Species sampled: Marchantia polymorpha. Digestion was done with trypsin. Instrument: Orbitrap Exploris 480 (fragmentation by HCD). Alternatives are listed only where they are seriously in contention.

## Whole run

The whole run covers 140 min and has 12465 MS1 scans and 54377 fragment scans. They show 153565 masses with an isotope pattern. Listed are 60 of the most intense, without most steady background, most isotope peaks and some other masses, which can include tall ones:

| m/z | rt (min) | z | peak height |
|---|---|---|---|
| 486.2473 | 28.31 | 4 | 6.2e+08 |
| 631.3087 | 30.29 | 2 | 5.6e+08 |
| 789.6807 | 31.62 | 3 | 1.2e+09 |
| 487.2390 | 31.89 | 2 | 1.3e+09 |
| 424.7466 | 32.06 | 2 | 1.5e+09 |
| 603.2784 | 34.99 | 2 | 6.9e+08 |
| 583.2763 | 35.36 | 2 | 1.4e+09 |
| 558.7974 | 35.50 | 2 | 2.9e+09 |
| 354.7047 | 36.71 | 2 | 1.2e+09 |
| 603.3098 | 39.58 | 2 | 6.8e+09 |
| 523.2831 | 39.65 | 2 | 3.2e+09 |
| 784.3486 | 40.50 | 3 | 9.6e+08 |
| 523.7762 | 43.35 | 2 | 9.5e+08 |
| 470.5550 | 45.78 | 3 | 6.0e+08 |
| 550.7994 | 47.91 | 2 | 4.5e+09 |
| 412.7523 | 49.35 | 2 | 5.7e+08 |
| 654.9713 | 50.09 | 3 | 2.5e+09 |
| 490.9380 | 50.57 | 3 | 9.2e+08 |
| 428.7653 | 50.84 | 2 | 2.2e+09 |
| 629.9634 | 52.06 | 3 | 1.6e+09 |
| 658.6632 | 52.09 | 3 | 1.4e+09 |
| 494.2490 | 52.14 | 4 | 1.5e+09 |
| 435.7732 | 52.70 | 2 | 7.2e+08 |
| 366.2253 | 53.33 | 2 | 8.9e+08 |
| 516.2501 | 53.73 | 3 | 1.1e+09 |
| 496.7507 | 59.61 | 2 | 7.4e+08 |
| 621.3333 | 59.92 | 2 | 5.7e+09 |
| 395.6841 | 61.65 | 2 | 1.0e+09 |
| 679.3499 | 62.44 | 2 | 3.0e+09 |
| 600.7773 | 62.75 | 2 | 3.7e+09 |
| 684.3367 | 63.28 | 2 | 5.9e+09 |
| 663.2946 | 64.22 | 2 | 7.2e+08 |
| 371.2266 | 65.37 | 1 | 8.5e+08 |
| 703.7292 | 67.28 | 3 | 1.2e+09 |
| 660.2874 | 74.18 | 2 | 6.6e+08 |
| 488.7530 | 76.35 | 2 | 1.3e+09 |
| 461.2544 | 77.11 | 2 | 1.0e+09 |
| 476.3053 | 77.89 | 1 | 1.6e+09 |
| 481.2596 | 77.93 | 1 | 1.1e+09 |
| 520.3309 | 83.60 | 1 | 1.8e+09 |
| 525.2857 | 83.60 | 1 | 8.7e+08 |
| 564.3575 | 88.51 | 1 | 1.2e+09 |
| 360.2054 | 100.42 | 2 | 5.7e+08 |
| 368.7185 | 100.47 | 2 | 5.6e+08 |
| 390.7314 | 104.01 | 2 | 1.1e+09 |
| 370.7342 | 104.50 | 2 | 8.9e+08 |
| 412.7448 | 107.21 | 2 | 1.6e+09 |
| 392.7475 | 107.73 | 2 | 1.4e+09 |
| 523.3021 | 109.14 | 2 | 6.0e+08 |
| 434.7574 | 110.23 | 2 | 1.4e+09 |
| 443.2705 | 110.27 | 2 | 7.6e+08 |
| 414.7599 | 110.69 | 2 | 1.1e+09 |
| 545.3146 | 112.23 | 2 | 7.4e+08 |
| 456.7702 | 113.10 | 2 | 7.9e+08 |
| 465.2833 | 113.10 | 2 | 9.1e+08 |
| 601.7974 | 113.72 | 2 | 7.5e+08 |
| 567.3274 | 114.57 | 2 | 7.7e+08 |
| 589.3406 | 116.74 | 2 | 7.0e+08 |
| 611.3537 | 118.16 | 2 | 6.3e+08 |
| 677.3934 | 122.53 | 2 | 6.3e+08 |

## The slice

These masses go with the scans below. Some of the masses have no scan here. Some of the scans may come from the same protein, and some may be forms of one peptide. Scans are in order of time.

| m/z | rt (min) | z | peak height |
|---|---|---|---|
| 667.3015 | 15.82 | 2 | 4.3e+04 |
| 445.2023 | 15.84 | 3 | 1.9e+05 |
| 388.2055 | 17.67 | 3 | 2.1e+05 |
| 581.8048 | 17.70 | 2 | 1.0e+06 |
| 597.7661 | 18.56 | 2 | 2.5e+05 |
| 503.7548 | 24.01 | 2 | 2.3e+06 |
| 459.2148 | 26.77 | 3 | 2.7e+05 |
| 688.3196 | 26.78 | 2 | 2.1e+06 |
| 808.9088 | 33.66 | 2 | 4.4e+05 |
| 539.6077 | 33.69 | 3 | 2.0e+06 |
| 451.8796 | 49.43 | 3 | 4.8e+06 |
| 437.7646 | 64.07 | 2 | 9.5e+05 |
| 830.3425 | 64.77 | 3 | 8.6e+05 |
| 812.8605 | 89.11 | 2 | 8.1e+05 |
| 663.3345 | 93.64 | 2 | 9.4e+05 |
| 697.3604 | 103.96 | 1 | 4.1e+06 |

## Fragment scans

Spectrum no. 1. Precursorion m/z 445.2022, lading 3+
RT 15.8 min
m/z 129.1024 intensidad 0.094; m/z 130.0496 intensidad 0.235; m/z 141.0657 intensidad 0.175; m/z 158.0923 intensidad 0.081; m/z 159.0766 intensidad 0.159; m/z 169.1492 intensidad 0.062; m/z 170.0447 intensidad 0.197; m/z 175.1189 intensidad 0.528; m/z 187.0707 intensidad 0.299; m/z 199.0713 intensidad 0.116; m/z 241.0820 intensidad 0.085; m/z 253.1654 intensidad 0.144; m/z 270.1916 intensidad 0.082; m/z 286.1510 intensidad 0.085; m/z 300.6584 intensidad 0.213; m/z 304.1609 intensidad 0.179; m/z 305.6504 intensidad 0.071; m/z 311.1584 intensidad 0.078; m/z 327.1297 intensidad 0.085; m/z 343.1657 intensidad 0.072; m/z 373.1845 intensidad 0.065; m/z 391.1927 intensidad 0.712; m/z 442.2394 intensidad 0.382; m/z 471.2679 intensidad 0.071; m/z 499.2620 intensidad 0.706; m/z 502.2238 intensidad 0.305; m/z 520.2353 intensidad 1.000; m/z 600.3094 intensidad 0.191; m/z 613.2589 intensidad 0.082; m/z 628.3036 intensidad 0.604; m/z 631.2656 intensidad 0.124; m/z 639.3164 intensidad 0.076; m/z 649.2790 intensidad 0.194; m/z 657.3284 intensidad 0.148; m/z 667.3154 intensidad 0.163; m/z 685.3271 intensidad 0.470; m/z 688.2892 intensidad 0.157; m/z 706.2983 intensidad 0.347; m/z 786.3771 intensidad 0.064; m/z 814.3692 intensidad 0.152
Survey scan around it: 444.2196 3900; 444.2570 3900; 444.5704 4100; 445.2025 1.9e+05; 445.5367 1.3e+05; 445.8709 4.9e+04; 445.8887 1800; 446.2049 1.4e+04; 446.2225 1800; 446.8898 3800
Peptide call: IRGDGEGEESER
Probability: 99%
Fragment annotation: {"158.0923": "y1-NH3", "159.0766": "GE-CO internal", "175.1189": "y1", "187.0707": "GE internal", "253.1654": "b2-NH3", "270.1916": "b2", "286.1510": "y2-H2O", "304.1609": "y2", "305.6504": "b6-H2O++", "343.1657": "b7++", "373.1845": "y3-H2O", "391.1927": "y3", "442.2394": "b4", "471.2679": "a5", "499.2620": "b5", "502.2238": "y4-H2O", "520.2353": "y4", "600.3094": "a6", "628.3036": "b6", "631.2656": "y5-H2O", "649.2790": "y5", "657.3284": "a7", "667.3154": "b7-H2O", "685.3271": "b7", "688.2892": "y6-H2O", "706.2983": "y6", "786.3771": "a8", "814.3692": "b8"}

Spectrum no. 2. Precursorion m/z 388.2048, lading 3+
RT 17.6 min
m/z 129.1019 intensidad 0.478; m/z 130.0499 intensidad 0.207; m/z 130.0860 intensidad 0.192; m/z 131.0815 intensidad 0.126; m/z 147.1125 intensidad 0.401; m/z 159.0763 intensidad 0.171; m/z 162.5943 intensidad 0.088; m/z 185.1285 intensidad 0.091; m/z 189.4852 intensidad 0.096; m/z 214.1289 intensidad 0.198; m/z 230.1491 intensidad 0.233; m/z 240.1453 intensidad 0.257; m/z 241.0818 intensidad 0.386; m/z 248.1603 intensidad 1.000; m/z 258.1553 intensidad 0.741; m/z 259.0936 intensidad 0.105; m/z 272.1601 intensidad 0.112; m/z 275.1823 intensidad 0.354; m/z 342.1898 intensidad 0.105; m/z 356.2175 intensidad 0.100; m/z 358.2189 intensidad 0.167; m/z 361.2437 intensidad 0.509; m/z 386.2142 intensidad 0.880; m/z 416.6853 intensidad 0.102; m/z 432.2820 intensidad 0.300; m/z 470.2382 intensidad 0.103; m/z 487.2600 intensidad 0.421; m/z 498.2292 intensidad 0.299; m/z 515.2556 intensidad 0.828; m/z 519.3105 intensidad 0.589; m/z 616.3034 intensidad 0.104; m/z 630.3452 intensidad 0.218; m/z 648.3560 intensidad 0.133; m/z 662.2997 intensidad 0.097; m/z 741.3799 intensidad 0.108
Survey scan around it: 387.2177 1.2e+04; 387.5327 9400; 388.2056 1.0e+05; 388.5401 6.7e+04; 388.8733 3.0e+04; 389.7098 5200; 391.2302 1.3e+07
Peptide call: RTQEESALTK
Probability: 99%
Fragment annotation: {"129.1019": "y1-H2O", "130.0860": "y1-NH3", "131.0815": "SA-CO internal", "147.1125": "y1", "159.0763": "SA internal", "185.1285": "AL internal", "230.1491": "y2-H2O", "240.1453": "b2-H2O", "241.0818": "EE-H2O internal", "248.1603": "y2", "258.1553": "b2", "259.0936": "EE internal", "272.1601": "SAL internal", "358.2189": "a3", "361.2437": "y3", "386.2142": "b3", "432.2820": "y4", "487.2600": "a4", "498.2292": "b4-NH3", "515.2556": "b4", "519.3105": "y5", "630.3452": "y6-H2O", "648.3560": "y6"}

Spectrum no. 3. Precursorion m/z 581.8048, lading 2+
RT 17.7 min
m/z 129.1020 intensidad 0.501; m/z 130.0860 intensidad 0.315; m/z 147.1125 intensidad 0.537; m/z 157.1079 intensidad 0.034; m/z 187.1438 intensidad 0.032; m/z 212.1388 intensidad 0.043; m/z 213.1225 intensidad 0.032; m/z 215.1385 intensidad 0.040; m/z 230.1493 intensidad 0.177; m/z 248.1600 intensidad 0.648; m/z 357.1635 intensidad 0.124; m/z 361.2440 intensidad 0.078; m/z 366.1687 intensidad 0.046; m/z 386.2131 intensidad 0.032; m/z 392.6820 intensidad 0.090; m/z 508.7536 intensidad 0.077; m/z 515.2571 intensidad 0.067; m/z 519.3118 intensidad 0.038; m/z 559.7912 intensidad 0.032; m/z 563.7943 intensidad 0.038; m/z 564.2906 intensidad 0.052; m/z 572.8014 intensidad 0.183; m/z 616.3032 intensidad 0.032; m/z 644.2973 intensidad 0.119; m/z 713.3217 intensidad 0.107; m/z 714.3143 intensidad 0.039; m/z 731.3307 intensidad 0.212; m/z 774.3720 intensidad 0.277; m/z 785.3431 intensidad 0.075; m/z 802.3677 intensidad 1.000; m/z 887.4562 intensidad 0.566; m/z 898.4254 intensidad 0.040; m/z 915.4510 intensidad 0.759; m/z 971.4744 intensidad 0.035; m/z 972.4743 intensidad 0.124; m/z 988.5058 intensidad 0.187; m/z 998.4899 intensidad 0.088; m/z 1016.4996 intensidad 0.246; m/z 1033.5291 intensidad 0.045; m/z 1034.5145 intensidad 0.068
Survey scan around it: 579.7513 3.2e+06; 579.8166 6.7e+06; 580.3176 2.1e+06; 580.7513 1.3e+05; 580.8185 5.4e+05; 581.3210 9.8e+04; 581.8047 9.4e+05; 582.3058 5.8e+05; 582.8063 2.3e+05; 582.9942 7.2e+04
Same neutral mass as scan 2, at another charge and at about the same time. Recurring here: scan 2's b3, b4, y1, y2, y3 and y5.
Peptide call: RTQEESALTK
Probability: 99%
Fragment annotation: {"129.1020": "y1-H2O", "130.0860": "y1-NH3", "147.1125": "y1", "187.1438": "LT-CO internal", "215.1385": "LT internal", "230.1493": "y2-H2O", "248.1600": "y2", "357.1635": "b6-H2O++", "361.2440": "y3", "366.1687": "b6++", "386.2131": "b3", "392.6820": "b7-H2O++", "508.7536": "b9++", "515.2571": "b4", "519.3118": "y5", "572.8014": "prec-H2O++", "616.3032": "a5", "644.2973": "b5", "713.3217": "b6-H2O", "731.3307": "b6", "774.3720": "a7", "785.3431": "b7-NH3", "802.3677": "b7", "887.4562": "a8", "898.4254": "b8-NH3", "915.4510": "b8", "988.5058": "a9", "998.4899": "b9-H2O", "1016.4996": "b9"}

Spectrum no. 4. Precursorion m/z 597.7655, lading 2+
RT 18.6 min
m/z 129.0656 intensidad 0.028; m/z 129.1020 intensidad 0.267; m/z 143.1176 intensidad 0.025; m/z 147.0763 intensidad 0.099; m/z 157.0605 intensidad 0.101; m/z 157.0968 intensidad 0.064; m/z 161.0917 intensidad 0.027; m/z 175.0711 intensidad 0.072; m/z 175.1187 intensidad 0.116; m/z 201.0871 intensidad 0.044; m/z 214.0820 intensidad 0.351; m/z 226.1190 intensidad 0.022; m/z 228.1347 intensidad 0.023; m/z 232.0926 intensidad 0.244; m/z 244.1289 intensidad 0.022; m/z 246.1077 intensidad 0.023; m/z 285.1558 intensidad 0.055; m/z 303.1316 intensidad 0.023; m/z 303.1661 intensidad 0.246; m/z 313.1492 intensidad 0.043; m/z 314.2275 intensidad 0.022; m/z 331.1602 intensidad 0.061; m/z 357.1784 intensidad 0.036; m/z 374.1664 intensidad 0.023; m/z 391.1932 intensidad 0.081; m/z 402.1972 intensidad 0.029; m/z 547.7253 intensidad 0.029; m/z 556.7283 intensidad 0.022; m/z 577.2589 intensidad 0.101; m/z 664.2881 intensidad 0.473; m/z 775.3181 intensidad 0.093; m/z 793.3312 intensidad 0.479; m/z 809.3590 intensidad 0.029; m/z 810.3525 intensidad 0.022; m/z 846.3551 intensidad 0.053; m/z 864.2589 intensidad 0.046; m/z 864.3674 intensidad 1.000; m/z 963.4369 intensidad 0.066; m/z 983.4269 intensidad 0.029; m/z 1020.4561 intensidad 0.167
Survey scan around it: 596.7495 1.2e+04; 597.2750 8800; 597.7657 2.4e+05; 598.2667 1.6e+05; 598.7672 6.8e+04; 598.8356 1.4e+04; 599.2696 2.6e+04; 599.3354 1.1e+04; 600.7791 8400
Peptide call: SSGVAESGESER
Probability: 99%
Fragment annotation: {"129.1020": "GV-CO internal", "147.0763": "a2", "157.0605": "b2-H2O", "157.0968": "GV internal", "175.0711": "b2", "175.1187": "y1", "201.0871": "AE internal", "214.0820": "b3-H2O", "226.1190": "SGV-H2O internal", "228.1347": "GVA internal", "232.0926": "b3", "244.1289": "SGV internal", "303.1661": "a4", "313.1492": "b4-H2O", "331.1602": "b4", "357.1784": "GVAE internal", "374.1664": "y3-NH3", "391.1932": "y3", "402.1972": "b5", "577.2589": "y5", "664.2881": "y6", "775.3181": "y7-H2O", "793.3312": "y7", "846.3551": "y8-H2O", "864.3674": "y8", "963.4369": "y9", "1020.4561": "y10"}

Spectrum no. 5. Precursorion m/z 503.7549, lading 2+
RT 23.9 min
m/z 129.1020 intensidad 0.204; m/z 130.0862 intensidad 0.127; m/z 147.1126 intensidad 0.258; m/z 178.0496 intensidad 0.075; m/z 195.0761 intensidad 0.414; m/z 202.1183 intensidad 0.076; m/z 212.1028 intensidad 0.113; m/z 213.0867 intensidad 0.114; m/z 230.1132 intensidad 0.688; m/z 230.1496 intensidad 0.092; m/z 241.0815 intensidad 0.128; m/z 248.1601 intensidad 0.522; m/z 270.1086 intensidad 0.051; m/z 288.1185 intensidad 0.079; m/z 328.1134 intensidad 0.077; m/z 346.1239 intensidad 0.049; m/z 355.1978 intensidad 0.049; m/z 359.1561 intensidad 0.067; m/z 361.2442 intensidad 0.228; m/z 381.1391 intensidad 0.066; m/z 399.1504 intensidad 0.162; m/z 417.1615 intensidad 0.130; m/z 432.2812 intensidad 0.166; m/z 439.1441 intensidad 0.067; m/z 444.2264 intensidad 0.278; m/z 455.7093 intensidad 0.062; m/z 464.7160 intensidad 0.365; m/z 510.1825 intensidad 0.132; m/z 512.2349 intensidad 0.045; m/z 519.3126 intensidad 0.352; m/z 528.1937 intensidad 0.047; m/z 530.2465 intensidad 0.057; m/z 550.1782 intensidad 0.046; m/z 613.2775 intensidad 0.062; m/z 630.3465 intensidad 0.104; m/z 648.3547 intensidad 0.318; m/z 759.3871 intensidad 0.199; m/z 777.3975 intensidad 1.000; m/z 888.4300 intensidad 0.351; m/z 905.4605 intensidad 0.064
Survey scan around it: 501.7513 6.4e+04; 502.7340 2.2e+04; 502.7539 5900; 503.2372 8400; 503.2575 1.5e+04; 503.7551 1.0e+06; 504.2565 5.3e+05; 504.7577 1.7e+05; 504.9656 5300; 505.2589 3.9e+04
Relative to scan 2, this peptide measures about 156.10 Da lighter. Recurring here: that scan's y1, y2, y3, y4, y5 and y6. Shifted by that mass: that scan's b3 to 230.1132 (b2 here), b4 to 359.1561 (b3 here).
Peptide call: TQEESALTK
Probability: 99%
Fragment annotation: {"129.1020": "y1-H2O", "130.0862": "y1-NH3", "147.1126": "y1", "202.1183": "a2", "212.1028": "b2-H2O", "213.0867": "b2-NH3", "230.1132": "b2", "230.1496": "y2-H2O", "248.1601": "y2", "270.1086": "ESA-H2O internal", "288.1185": "ESA internal", "328.1134": "EES-H2O internal", "346.1239": "EES internal", "359.1561": "b3", "361.2442": "y3", "417.1615": "EESA internal", "432.2812": "y4", "444.2264": "y8-H2O++", "519.3126": "y5", "630.3465": "y6-H2O", "648.3547": "y6", "759.3871": "y7-H2O", "777.3975": "y7", "888.4300": "y8-NH3", "905.4605": "y8"}

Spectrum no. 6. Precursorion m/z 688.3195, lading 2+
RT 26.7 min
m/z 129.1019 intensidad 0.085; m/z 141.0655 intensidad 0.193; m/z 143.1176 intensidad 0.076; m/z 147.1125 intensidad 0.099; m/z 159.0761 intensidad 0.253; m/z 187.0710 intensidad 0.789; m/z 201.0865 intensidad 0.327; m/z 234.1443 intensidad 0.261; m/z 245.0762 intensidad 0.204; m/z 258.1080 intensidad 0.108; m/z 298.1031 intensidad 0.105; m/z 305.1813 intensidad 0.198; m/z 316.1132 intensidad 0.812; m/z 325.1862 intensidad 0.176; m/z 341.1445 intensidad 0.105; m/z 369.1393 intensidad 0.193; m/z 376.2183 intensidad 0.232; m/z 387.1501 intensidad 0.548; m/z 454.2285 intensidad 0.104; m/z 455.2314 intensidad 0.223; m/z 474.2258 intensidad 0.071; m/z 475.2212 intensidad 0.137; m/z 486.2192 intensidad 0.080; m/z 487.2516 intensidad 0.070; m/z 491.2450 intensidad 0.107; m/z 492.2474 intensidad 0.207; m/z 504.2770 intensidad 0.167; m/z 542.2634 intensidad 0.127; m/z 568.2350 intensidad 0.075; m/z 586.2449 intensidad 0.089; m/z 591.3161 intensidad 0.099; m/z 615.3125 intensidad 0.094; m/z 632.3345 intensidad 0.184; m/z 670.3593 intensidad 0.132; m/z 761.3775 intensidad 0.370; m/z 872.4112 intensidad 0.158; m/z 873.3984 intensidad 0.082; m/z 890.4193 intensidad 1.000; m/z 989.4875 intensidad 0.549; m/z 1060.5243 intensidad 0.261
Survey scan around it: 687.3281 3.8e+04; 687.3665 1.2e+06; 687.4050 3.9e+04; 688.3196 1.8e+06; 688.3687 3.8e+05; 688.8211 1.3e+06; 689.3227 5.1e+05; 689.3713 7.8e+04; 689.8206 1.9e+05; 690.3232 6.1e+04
Peptide call: ADEAVEEQQAASK
Probability: 99%
Fragment annotation: {"129.1019": "y1-H2O", "147.1125": "y1", "159.0761": "a2", "187.0710": "b2", "201.0865": "EA internal", "234.1443": "y2", "245.0762": "DE internal", "258.1080": "EQ internal", "298.1031": "b3-H2O", "305.1813": "y3", "316.1132": "b3", "369.1393": "b4-H2O", "376.2183": "y4", "387.1501": "b4", "486.2192": "b5", "487.2516": "y5-NH3", "504.2770": "y5", "615.3125": "y6-NH3", "632.3345": "y6", "761.3775": "y7", "872.4112": "y8-H2O", "873.3984": "y8-NH3", "890.4193": "y8", "989.4875": "y9", "1060.5243": "y10"}

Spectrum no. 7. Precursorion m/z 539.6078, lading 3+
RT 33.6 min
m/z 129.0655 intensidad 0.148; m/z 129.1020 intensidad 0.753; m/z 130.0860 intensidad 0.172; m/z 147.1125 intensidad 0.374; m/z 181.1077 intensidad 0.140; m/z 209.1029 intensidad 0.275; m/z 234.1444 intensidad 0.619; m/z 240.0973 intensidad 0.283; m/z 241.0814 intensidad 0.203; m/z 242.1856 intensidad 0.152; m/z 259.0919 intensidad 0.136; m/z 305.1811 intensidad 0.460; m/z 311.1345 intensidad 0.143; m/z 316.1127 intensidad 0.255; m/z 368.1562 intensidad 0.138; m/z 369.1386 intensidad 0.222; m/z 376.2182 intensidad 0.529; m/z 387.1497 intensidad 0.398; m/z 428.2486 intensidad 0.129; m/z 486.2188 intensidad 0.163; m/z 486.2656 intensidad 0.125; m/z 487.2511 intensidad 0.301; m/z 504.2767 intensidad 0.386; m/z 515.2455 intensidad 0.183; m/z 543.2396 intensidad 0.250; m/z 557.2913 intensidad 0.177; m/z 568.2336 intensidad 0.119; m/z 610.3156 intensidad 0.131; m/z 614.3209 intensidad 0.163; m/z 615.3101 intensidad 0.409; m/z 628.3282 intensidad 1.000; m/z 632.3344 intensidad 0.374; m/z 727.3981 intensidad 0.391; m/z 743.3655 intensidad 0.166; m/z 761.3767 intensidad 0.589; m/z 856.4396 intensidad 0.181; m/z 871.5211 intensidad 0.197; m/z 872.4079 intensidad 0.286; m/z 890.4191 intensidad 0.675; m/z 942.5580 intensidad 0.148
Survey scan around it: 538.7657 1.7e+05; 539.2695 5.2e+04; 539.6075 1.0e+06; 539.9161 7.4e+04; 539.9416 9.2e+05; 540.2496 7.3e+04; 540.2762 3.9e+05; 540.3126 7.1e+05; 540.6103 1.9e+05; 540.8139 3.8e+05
Compared with scan 6, this peptide measures about 241.18 Da heavier. The peaks in common include that scan's y1, y2, y3, y4, y5, y6, y7 and y8. Moved by the same mass: that scan's b2 to 428.2486 (b4 here), b3 to 557.2913 (b5 here), b4 to 628.3282 (b6 here), b5 to 727.3981 (b7 here).
Peptide call: LKADEAVEEQQAASK
Probability: 99%
Fragment annotation: {"129.1020": "y1-H2O", "130.0860": "y1-NH3", "147.1125": "y1", "234.1444": "y2", "241.0814": "EE-H2O internal", "242.1856": "b2", "259.0919": "EE internal", "305.1811": "y3", "316.1127": "ADE internal", "369.1386": "EEQ-H2O internal", "376.2182": "y4", "387.1497": "EEQ internal", "428.2486": "b4", "486.2188": "VEEQ internal", "486.2656": "y5-H2O", "487.2511": "y5-NH3", "504.2767": "y5", "557.2913": "b5", "610.3156": "b6-H2O", "614.3209": "y6-H2O", "615.3101": "y6-NH3", "628.3282": "b6", "632.3344": "y6", "727.3981": "b7", "743.3655": "y7-H2O", "761.3767": "y7", "856.4396": "b8", "872.4079": "y8-H2O", "890.4191": "y8"}

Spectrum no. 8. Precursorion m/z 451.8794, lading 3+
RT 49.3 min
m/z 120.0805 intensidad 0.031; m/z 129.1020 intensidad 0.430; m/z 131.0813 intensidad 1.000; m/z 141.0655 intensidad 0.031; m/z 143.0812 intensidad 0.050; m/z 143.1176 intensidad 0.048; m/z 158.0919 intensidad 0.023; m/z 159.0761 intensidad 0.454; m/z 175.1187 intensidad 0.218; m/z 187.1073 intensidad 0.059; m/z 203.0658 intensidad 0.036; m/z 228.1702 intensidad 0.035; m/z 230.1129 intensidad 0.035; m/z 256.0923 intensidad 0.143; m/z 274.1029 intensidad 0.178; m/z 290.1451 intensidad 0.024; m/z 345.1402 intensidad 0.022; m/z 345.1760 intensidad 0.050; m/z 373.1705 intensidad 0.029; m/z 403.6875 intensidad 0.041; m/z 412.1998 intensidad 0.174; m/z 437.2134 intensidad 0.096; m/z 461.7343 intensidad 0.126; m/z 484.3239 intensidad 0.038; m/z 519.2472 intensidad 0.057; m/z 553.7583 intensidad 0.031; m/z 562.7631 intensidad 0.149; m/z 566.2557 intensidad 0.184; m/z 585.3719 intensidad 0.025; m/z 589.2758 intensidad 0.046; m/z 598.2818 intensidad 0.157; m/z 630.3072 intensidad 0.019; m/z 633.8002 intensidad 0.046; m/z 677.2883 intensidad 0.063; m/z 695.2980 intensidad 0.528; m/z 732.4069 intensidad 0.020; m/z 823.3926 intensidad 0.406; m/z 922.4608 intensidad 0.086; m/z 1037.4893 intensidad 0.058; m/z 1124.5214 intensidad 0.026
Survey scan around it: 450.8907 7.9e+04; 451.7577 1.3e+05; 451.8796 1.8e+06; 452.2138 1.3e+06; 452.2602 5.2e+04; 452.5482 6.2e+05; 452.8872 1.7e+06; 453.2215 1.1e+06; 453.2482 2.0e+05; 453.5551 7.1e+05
Peptide call: SAASDVKEEFDR
Probability: 99%
Fragment annotation: {"120.0805": "imm. F", "131.0813": "a2", "141.0655": "b2-H2O", "143.0812": "AA internal", "158.0919": "y1-NH3", "159.0761": "b2", "175.1187": "y1", "203.0658": "SD internal", "228.1702": "VK internal", "230.1129": "b3", "256.0923": "ASD-H2O internal", "274.1029": "ASD internal", "290.1451": "y2", "345.1402": "AASD internal", "373.1705": "ASDV internal", "403.6875": "y6-NH3++", "412.1998": "y6++", "437.2134": "y3", "461.7343": "y7++", "519.2472": "y8++", "553.7583": "y9-H2O++", "562.7631": "y9++", "566.2557": "y4", "589.2758": "y10-H2O++", "598.2818": "y10++", "633.8002": "y11++", "677.2883": "y5-H2O", "695.2980": "y5", "823.3926": "y6", "922.4608": "y7", "1037.4893": "y8", "1124.5214": "y9"}

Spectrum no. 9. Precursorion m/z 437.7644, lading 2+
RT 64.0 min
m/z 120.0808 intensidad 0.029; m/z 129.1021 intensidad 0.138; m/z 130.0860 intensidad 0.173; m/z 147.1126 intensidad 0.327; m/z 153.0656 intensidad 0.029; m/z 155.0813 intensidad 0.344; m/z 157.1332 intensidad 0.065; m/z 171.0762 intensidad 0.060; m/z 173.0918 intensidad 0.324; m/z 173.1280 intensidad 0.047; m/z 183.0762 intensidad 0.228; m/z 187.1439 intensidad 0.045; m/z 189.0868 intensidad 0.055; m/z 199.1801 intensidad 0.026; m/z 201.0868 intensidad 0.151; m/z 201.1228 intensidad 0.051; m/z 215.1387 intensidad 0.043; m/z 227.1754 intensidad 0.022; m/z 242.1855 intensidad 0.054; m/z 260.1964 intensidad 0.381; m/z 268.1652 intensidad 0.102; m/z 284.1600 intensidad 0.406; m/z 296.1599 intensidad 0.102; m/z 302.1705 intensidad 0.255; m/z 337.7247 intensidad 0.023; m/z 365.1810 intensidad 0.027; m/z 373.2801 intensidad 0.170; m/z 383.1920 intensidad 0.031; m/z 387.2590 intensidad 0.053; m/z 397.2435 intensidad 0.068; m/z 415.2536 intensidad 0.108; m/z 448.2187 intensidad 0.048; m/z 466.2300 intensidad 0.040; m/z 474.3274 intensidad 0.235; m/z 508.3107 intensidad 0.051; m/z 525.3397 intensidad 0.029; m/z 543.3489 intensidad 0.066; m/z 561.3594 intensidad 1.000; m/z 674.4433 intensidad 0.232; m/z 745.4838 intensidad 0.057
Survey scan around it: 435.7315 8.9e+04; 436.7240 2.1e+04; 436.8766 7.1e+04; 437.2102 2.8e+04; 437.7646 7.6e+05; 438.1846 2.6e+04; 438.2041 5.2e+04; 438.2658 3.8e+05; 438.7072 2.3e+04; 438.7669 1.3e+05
Peptide call: EAISTLLK
Probability: 99%
Fragment annotation: {"129.1021": "y1-H2O", "130.0860": "y1-NH3", "147.1126": "y1", "171.0762": "ST-H2O internal", "173.0918": "a2", "173.1280": "IS-CO internal", "183.0762": "b2-H2O", "187.1439": "TL-CO internal", "189.0868": "ST internal", "199.1801": "LL-CO internal", "201.0868": "b2", "201.1228": "IS internal", "215.1387": "TL internal", "227.1754": "LL internal", "242.1855": "y2-H2O", "260.1964": "y2", "284.1600": "IST-H2O internal", "296.1599": "b3-H2O", "302.1705": "IST internal", "337.7247": "y6++", "373.2801": "y3", "383.1920": "b4-H2O", "415.2536": "ISTL internal", "474.3274": "y4", "543.3489": "y5-H2O", "561.3594": "y5", "674.4433": "y6", "745.4838": "y7"}

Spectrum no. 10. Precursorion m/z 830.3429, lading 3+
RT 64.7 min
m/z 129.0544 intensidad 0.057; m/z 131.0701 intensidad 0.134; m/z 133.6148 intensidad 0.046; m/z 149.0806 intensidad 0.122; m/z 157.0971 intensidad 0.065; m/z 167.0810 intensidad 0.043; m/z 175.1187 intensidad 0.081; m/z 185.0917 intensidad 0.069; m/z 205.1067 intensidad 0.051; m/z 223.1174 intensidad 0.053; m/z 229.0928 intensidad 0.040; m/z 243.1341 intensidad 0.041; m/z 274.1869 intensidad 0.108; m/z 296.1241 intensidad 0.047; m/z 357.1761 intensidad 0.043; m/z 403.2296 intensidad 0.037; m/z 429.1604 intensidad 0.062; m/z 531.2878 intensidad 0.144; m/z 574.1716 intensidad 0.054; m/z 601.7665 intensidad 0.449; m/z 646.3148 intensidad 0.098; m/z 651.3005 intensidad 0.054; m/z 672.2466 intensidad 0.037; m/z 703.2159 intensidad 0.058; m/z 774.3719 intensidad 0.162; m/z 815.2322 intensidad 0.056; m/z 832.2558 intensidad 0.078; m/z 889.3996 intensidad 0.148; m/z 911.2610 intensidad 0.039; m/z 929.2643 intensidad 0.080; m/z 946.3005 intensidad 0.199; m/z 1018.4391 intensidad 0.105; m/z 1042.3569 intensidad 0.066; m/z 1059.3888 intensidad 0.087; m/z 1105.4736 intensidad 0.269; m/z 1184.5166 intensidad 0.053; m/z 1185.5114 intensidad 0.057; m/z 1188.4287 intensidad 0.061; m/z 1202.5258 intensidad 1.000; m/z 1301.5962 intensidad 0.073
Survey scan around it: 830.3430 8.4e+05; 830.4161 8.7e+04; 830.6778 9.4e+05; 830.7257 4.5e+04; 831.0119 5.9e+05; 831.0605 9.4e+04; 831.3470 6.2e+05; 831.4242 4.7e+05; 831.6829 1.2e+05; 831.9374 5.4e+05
Peptide call: NNDDDEENIEVPSEDQDQEVR
Probability: 99%
Fragment annotation: {"157.0971": "PS-CO internal", "167.0810": "PS-H2O internal", "175.1187": "y1", "185.0917": "PS internal", "229.0928": "b2", "243.1341": "IE internal", "274.1869": "y2", "357.1761": "ENI internal", "403.2296": "y3", "429.1604": "PSED internal", "531.2878": "y4", "574.1716": "b5", "601.7665": "y10++", "646.3148": "y5", "651.3005": "y11++", "672.2466": "PSEDQD internal", "703.2159": "b6", "774.3719": "y6", "815.2322": "b7-NH3", "832.2558": "b7", "889.3996": "y7", "946.3005": "b8", "1018.4391": "y8", "1042.3569": "b9-NH3", "1059.3888": "b9", "1105.4736": "y9", "1184.5166": "y10-H2O", "1185.5114": "y10-H2O isotope", "1188.4287": "b10", "1202.5258": "y10", "1301.5962": "y11"}

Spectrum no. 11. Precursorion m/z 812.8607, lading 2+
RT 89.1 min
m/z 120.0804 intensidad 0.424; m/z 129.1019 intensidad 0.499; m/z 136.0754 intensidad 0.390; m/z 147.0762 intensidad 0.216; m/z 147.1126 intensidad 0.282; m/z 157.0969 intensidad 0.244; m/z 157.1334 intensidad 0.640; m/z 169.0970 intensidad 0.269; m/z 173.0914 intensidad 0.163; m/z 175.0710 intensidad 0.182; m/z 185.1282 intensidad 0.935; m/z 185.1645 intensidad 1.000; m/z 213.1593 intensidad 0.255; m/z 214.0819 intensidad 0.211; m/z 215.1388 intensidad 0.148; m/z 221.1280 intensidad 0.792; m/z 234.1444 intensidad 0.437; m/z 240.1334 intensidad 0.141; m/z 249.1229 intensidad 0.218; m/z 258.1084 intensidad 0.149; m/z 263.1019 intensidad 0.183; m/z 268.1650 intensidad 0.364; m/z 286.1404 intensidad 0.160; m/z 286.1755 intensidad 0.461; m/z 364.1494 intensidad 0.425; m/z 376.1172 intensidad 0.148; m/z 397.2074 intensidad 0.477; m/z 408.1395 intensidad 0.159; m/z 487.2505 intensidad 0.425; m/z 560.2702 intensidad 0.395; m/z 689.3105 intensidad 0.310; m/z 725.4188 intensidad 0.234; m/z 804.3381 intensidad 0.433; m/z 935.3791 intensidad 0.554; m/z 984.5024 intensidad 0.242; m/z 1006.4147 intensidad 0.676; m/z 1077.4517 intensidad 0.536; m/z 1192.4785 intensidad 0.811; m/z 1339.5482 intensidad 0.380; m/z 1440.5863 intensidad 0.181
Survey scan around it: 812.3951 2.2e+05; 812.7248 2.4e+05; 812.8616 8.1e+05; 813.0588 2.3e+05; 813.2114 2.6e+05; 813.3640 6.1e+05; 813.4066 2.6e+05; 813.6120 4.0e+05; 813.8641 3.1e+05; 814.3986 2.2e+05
Peptide call: LATFDAAMDEYYSK
Probability: 99%
Fragment annotation: {"120.0804": "imm. F", "129.1019": "y1-H2O", "136.0754": "imm. Y", "147.1126": "y1", "157.1334": "a2", "173.0914": "AT internal", "185.1282": "b2", "221.1280": "TF-CO internal", "234.1444": "y2", "249.1229": "TF internal", "258.1084": "DAA internal", "263.1019": "FD internal", "268.1650": "b3-H2O", "286.1755": "b3", "364.1494": "TFD internal", "376.1172": "MDE internal", "397.2074": "y3", "408.1395": "DEY internal", "560.2702": "y4", "689.3105": "y5", "804.3381": "y6", "935.3791": "y7", "1006.4147": "y8", "1077.4517": "y9", "1192.4785": "y10", "1339.5482": "y11", "1440.5863": "y12"}

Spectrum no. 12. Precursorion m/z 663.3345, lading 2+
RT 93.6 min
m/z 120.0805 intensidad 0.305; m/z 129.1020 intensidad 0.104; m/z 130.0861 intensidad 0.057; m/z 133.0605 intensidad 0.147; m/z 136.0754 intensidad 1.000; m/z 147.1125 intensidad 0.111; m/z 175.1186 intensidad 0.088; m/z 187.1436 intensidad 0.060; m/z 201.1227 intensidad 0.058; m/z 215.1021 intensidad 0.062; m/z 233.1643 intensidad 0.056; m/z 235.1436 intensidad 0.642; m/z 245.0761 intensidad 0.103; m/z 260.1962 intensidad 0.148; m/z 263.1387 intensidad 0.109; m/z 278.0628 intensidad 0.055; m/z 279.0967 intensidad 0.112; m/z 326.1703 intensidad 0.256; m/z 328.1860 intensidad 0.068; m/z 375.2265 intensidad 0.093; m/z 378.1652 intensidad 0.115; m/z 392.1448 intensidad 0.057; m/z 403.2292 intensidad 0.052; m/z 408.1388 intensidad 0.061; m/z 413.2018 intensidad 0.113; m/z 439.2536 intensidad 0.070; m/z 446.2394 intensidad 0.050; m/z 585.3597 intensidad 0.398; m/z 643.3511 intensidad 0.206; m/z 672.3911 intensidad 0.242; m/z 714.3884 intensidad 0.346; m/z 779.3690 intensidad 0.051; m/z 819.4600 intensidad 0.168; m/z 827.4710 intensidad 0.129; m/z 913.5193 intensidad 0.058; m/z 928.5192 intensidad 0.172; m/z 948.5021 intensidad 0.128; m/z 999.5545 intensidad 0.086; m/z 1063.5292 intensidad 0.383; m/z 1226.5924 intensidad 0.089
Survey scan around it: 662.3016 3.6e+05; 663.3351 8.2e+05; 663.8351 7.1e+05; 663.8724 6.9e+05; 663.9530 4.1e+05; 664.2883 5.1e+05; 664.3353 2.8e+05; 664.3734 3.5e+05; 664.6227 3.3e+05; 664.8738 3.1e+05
Peptide call: VYDEFSPLDLK
Probability: 99%
Fragment annotation: {"120.0805": "imm. F", "129.1020": "y1-H2O", "130.0861": "y1-NH3", "136.0754": "imm. Y", "147.1125": "y1", "235.1436": "a2", "245.0761": "DE internal", "260.1962": "y2", "263.1387": "b2", "279.0967": "YD internal", "326.1703": "PLD internal", "328.1860": "y6-NH3++", "375.2265": "y3", "378.1652": "b3", "392.1448": "DEF internal", "408.1388": "YDE internal", "413.2018": "SPLD internal", "439.2536": "PLDL internal", "585.3597": "y5", "672.3911": "y6", "819.4600": "y7", "948.5021": "y8", "1063.5292": "y9", "1226.5924": "y10"}
Probable second peptide in the scan: VDLATIAGSGPLGR (2+, m/z 663.87): y1 175.1186, b2 215.1021, y7 643.3511, y8 714.3884, y9 827.4710, y10 928.5192, y11 999.5545

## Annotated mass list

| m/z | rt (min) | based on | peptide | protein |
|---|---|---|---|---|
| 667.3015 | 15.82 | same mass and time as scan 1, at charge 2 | IRGDGEGEESER | CCHC-type domain-containing protein (A0AAF6AK46) |
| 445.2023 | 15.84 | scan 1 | IRGDGEGEESER | CCHC-type domain-containing protein (A0AAF6AK46) |
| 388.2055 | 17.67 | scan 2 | RTQEESALTK | CCHC-type domain-containing protein (A0AAF6AK46) |
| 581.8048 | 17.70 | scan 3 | RTQEESALTK | CCHC-type domain-containing protein (A0AAF6AK46) |
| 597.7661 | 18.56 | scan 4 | SSGVAESGESER | CCHC-type domain-containing protein (A0AAF6AK46) |
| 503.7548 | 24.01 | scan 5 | TQEESALTK | CCHC-type domain-containing protein (A0AAF6AK46) |
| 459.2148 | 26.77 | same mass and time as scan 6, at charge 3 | ADEAVEEQQAASK | CCHC-type domain-containing protein (A0AAF6AK46) |
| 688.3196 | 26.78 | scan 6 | ADEAVEEQQAASK | CCHC-type domain-containing protein (A0AAF6AK46) |
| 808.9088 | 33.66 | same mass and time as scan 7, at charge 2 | LKADEAVEEQQAASK | CCHC-type domain-containing protein (A0AAF6AK46) |
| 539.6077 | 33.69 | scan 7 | LKADEAVEEQQAASK | CCHC-type domain-containing protein (A0AAF6AK46) |
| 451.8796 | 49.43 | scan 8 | SAASDVKEEFDR | CCHC-type domain-containing protein (A0AAF6AK46) |
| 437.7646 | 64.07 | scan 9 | EAISTLLK | CCHC-type domain-containing protein (A0AAF6AK46) |
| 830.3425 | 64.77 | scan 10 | NNDDDEENIEVPSEDQDQEVR | CCHC-type domain-containing protein (A0AAF6AK46) |
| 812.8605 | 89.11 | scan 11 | LATFDAAMDEYYSK | CCHC-type domain-containing protein (A0AAF6AK46) |
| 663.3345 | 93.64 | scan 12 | VYDEFSPLDLK | CCHC-type domain-containing protein (A0AAF6AK46) |
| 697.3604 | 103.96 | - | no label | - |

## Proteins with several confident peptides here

- Scans 1, 2, 3, 4, 5, 6, 7, 8, 9, 10, 11 and 12: 11 peptides of CCHC-type domain-containing protein (Mp_1g00940, A0AAF6AK46). These scans cover residues 44-55, 175-182, 187-201, 324-346, 356-369, 380-389, 709-720 and 738-758 of its 1212 residues.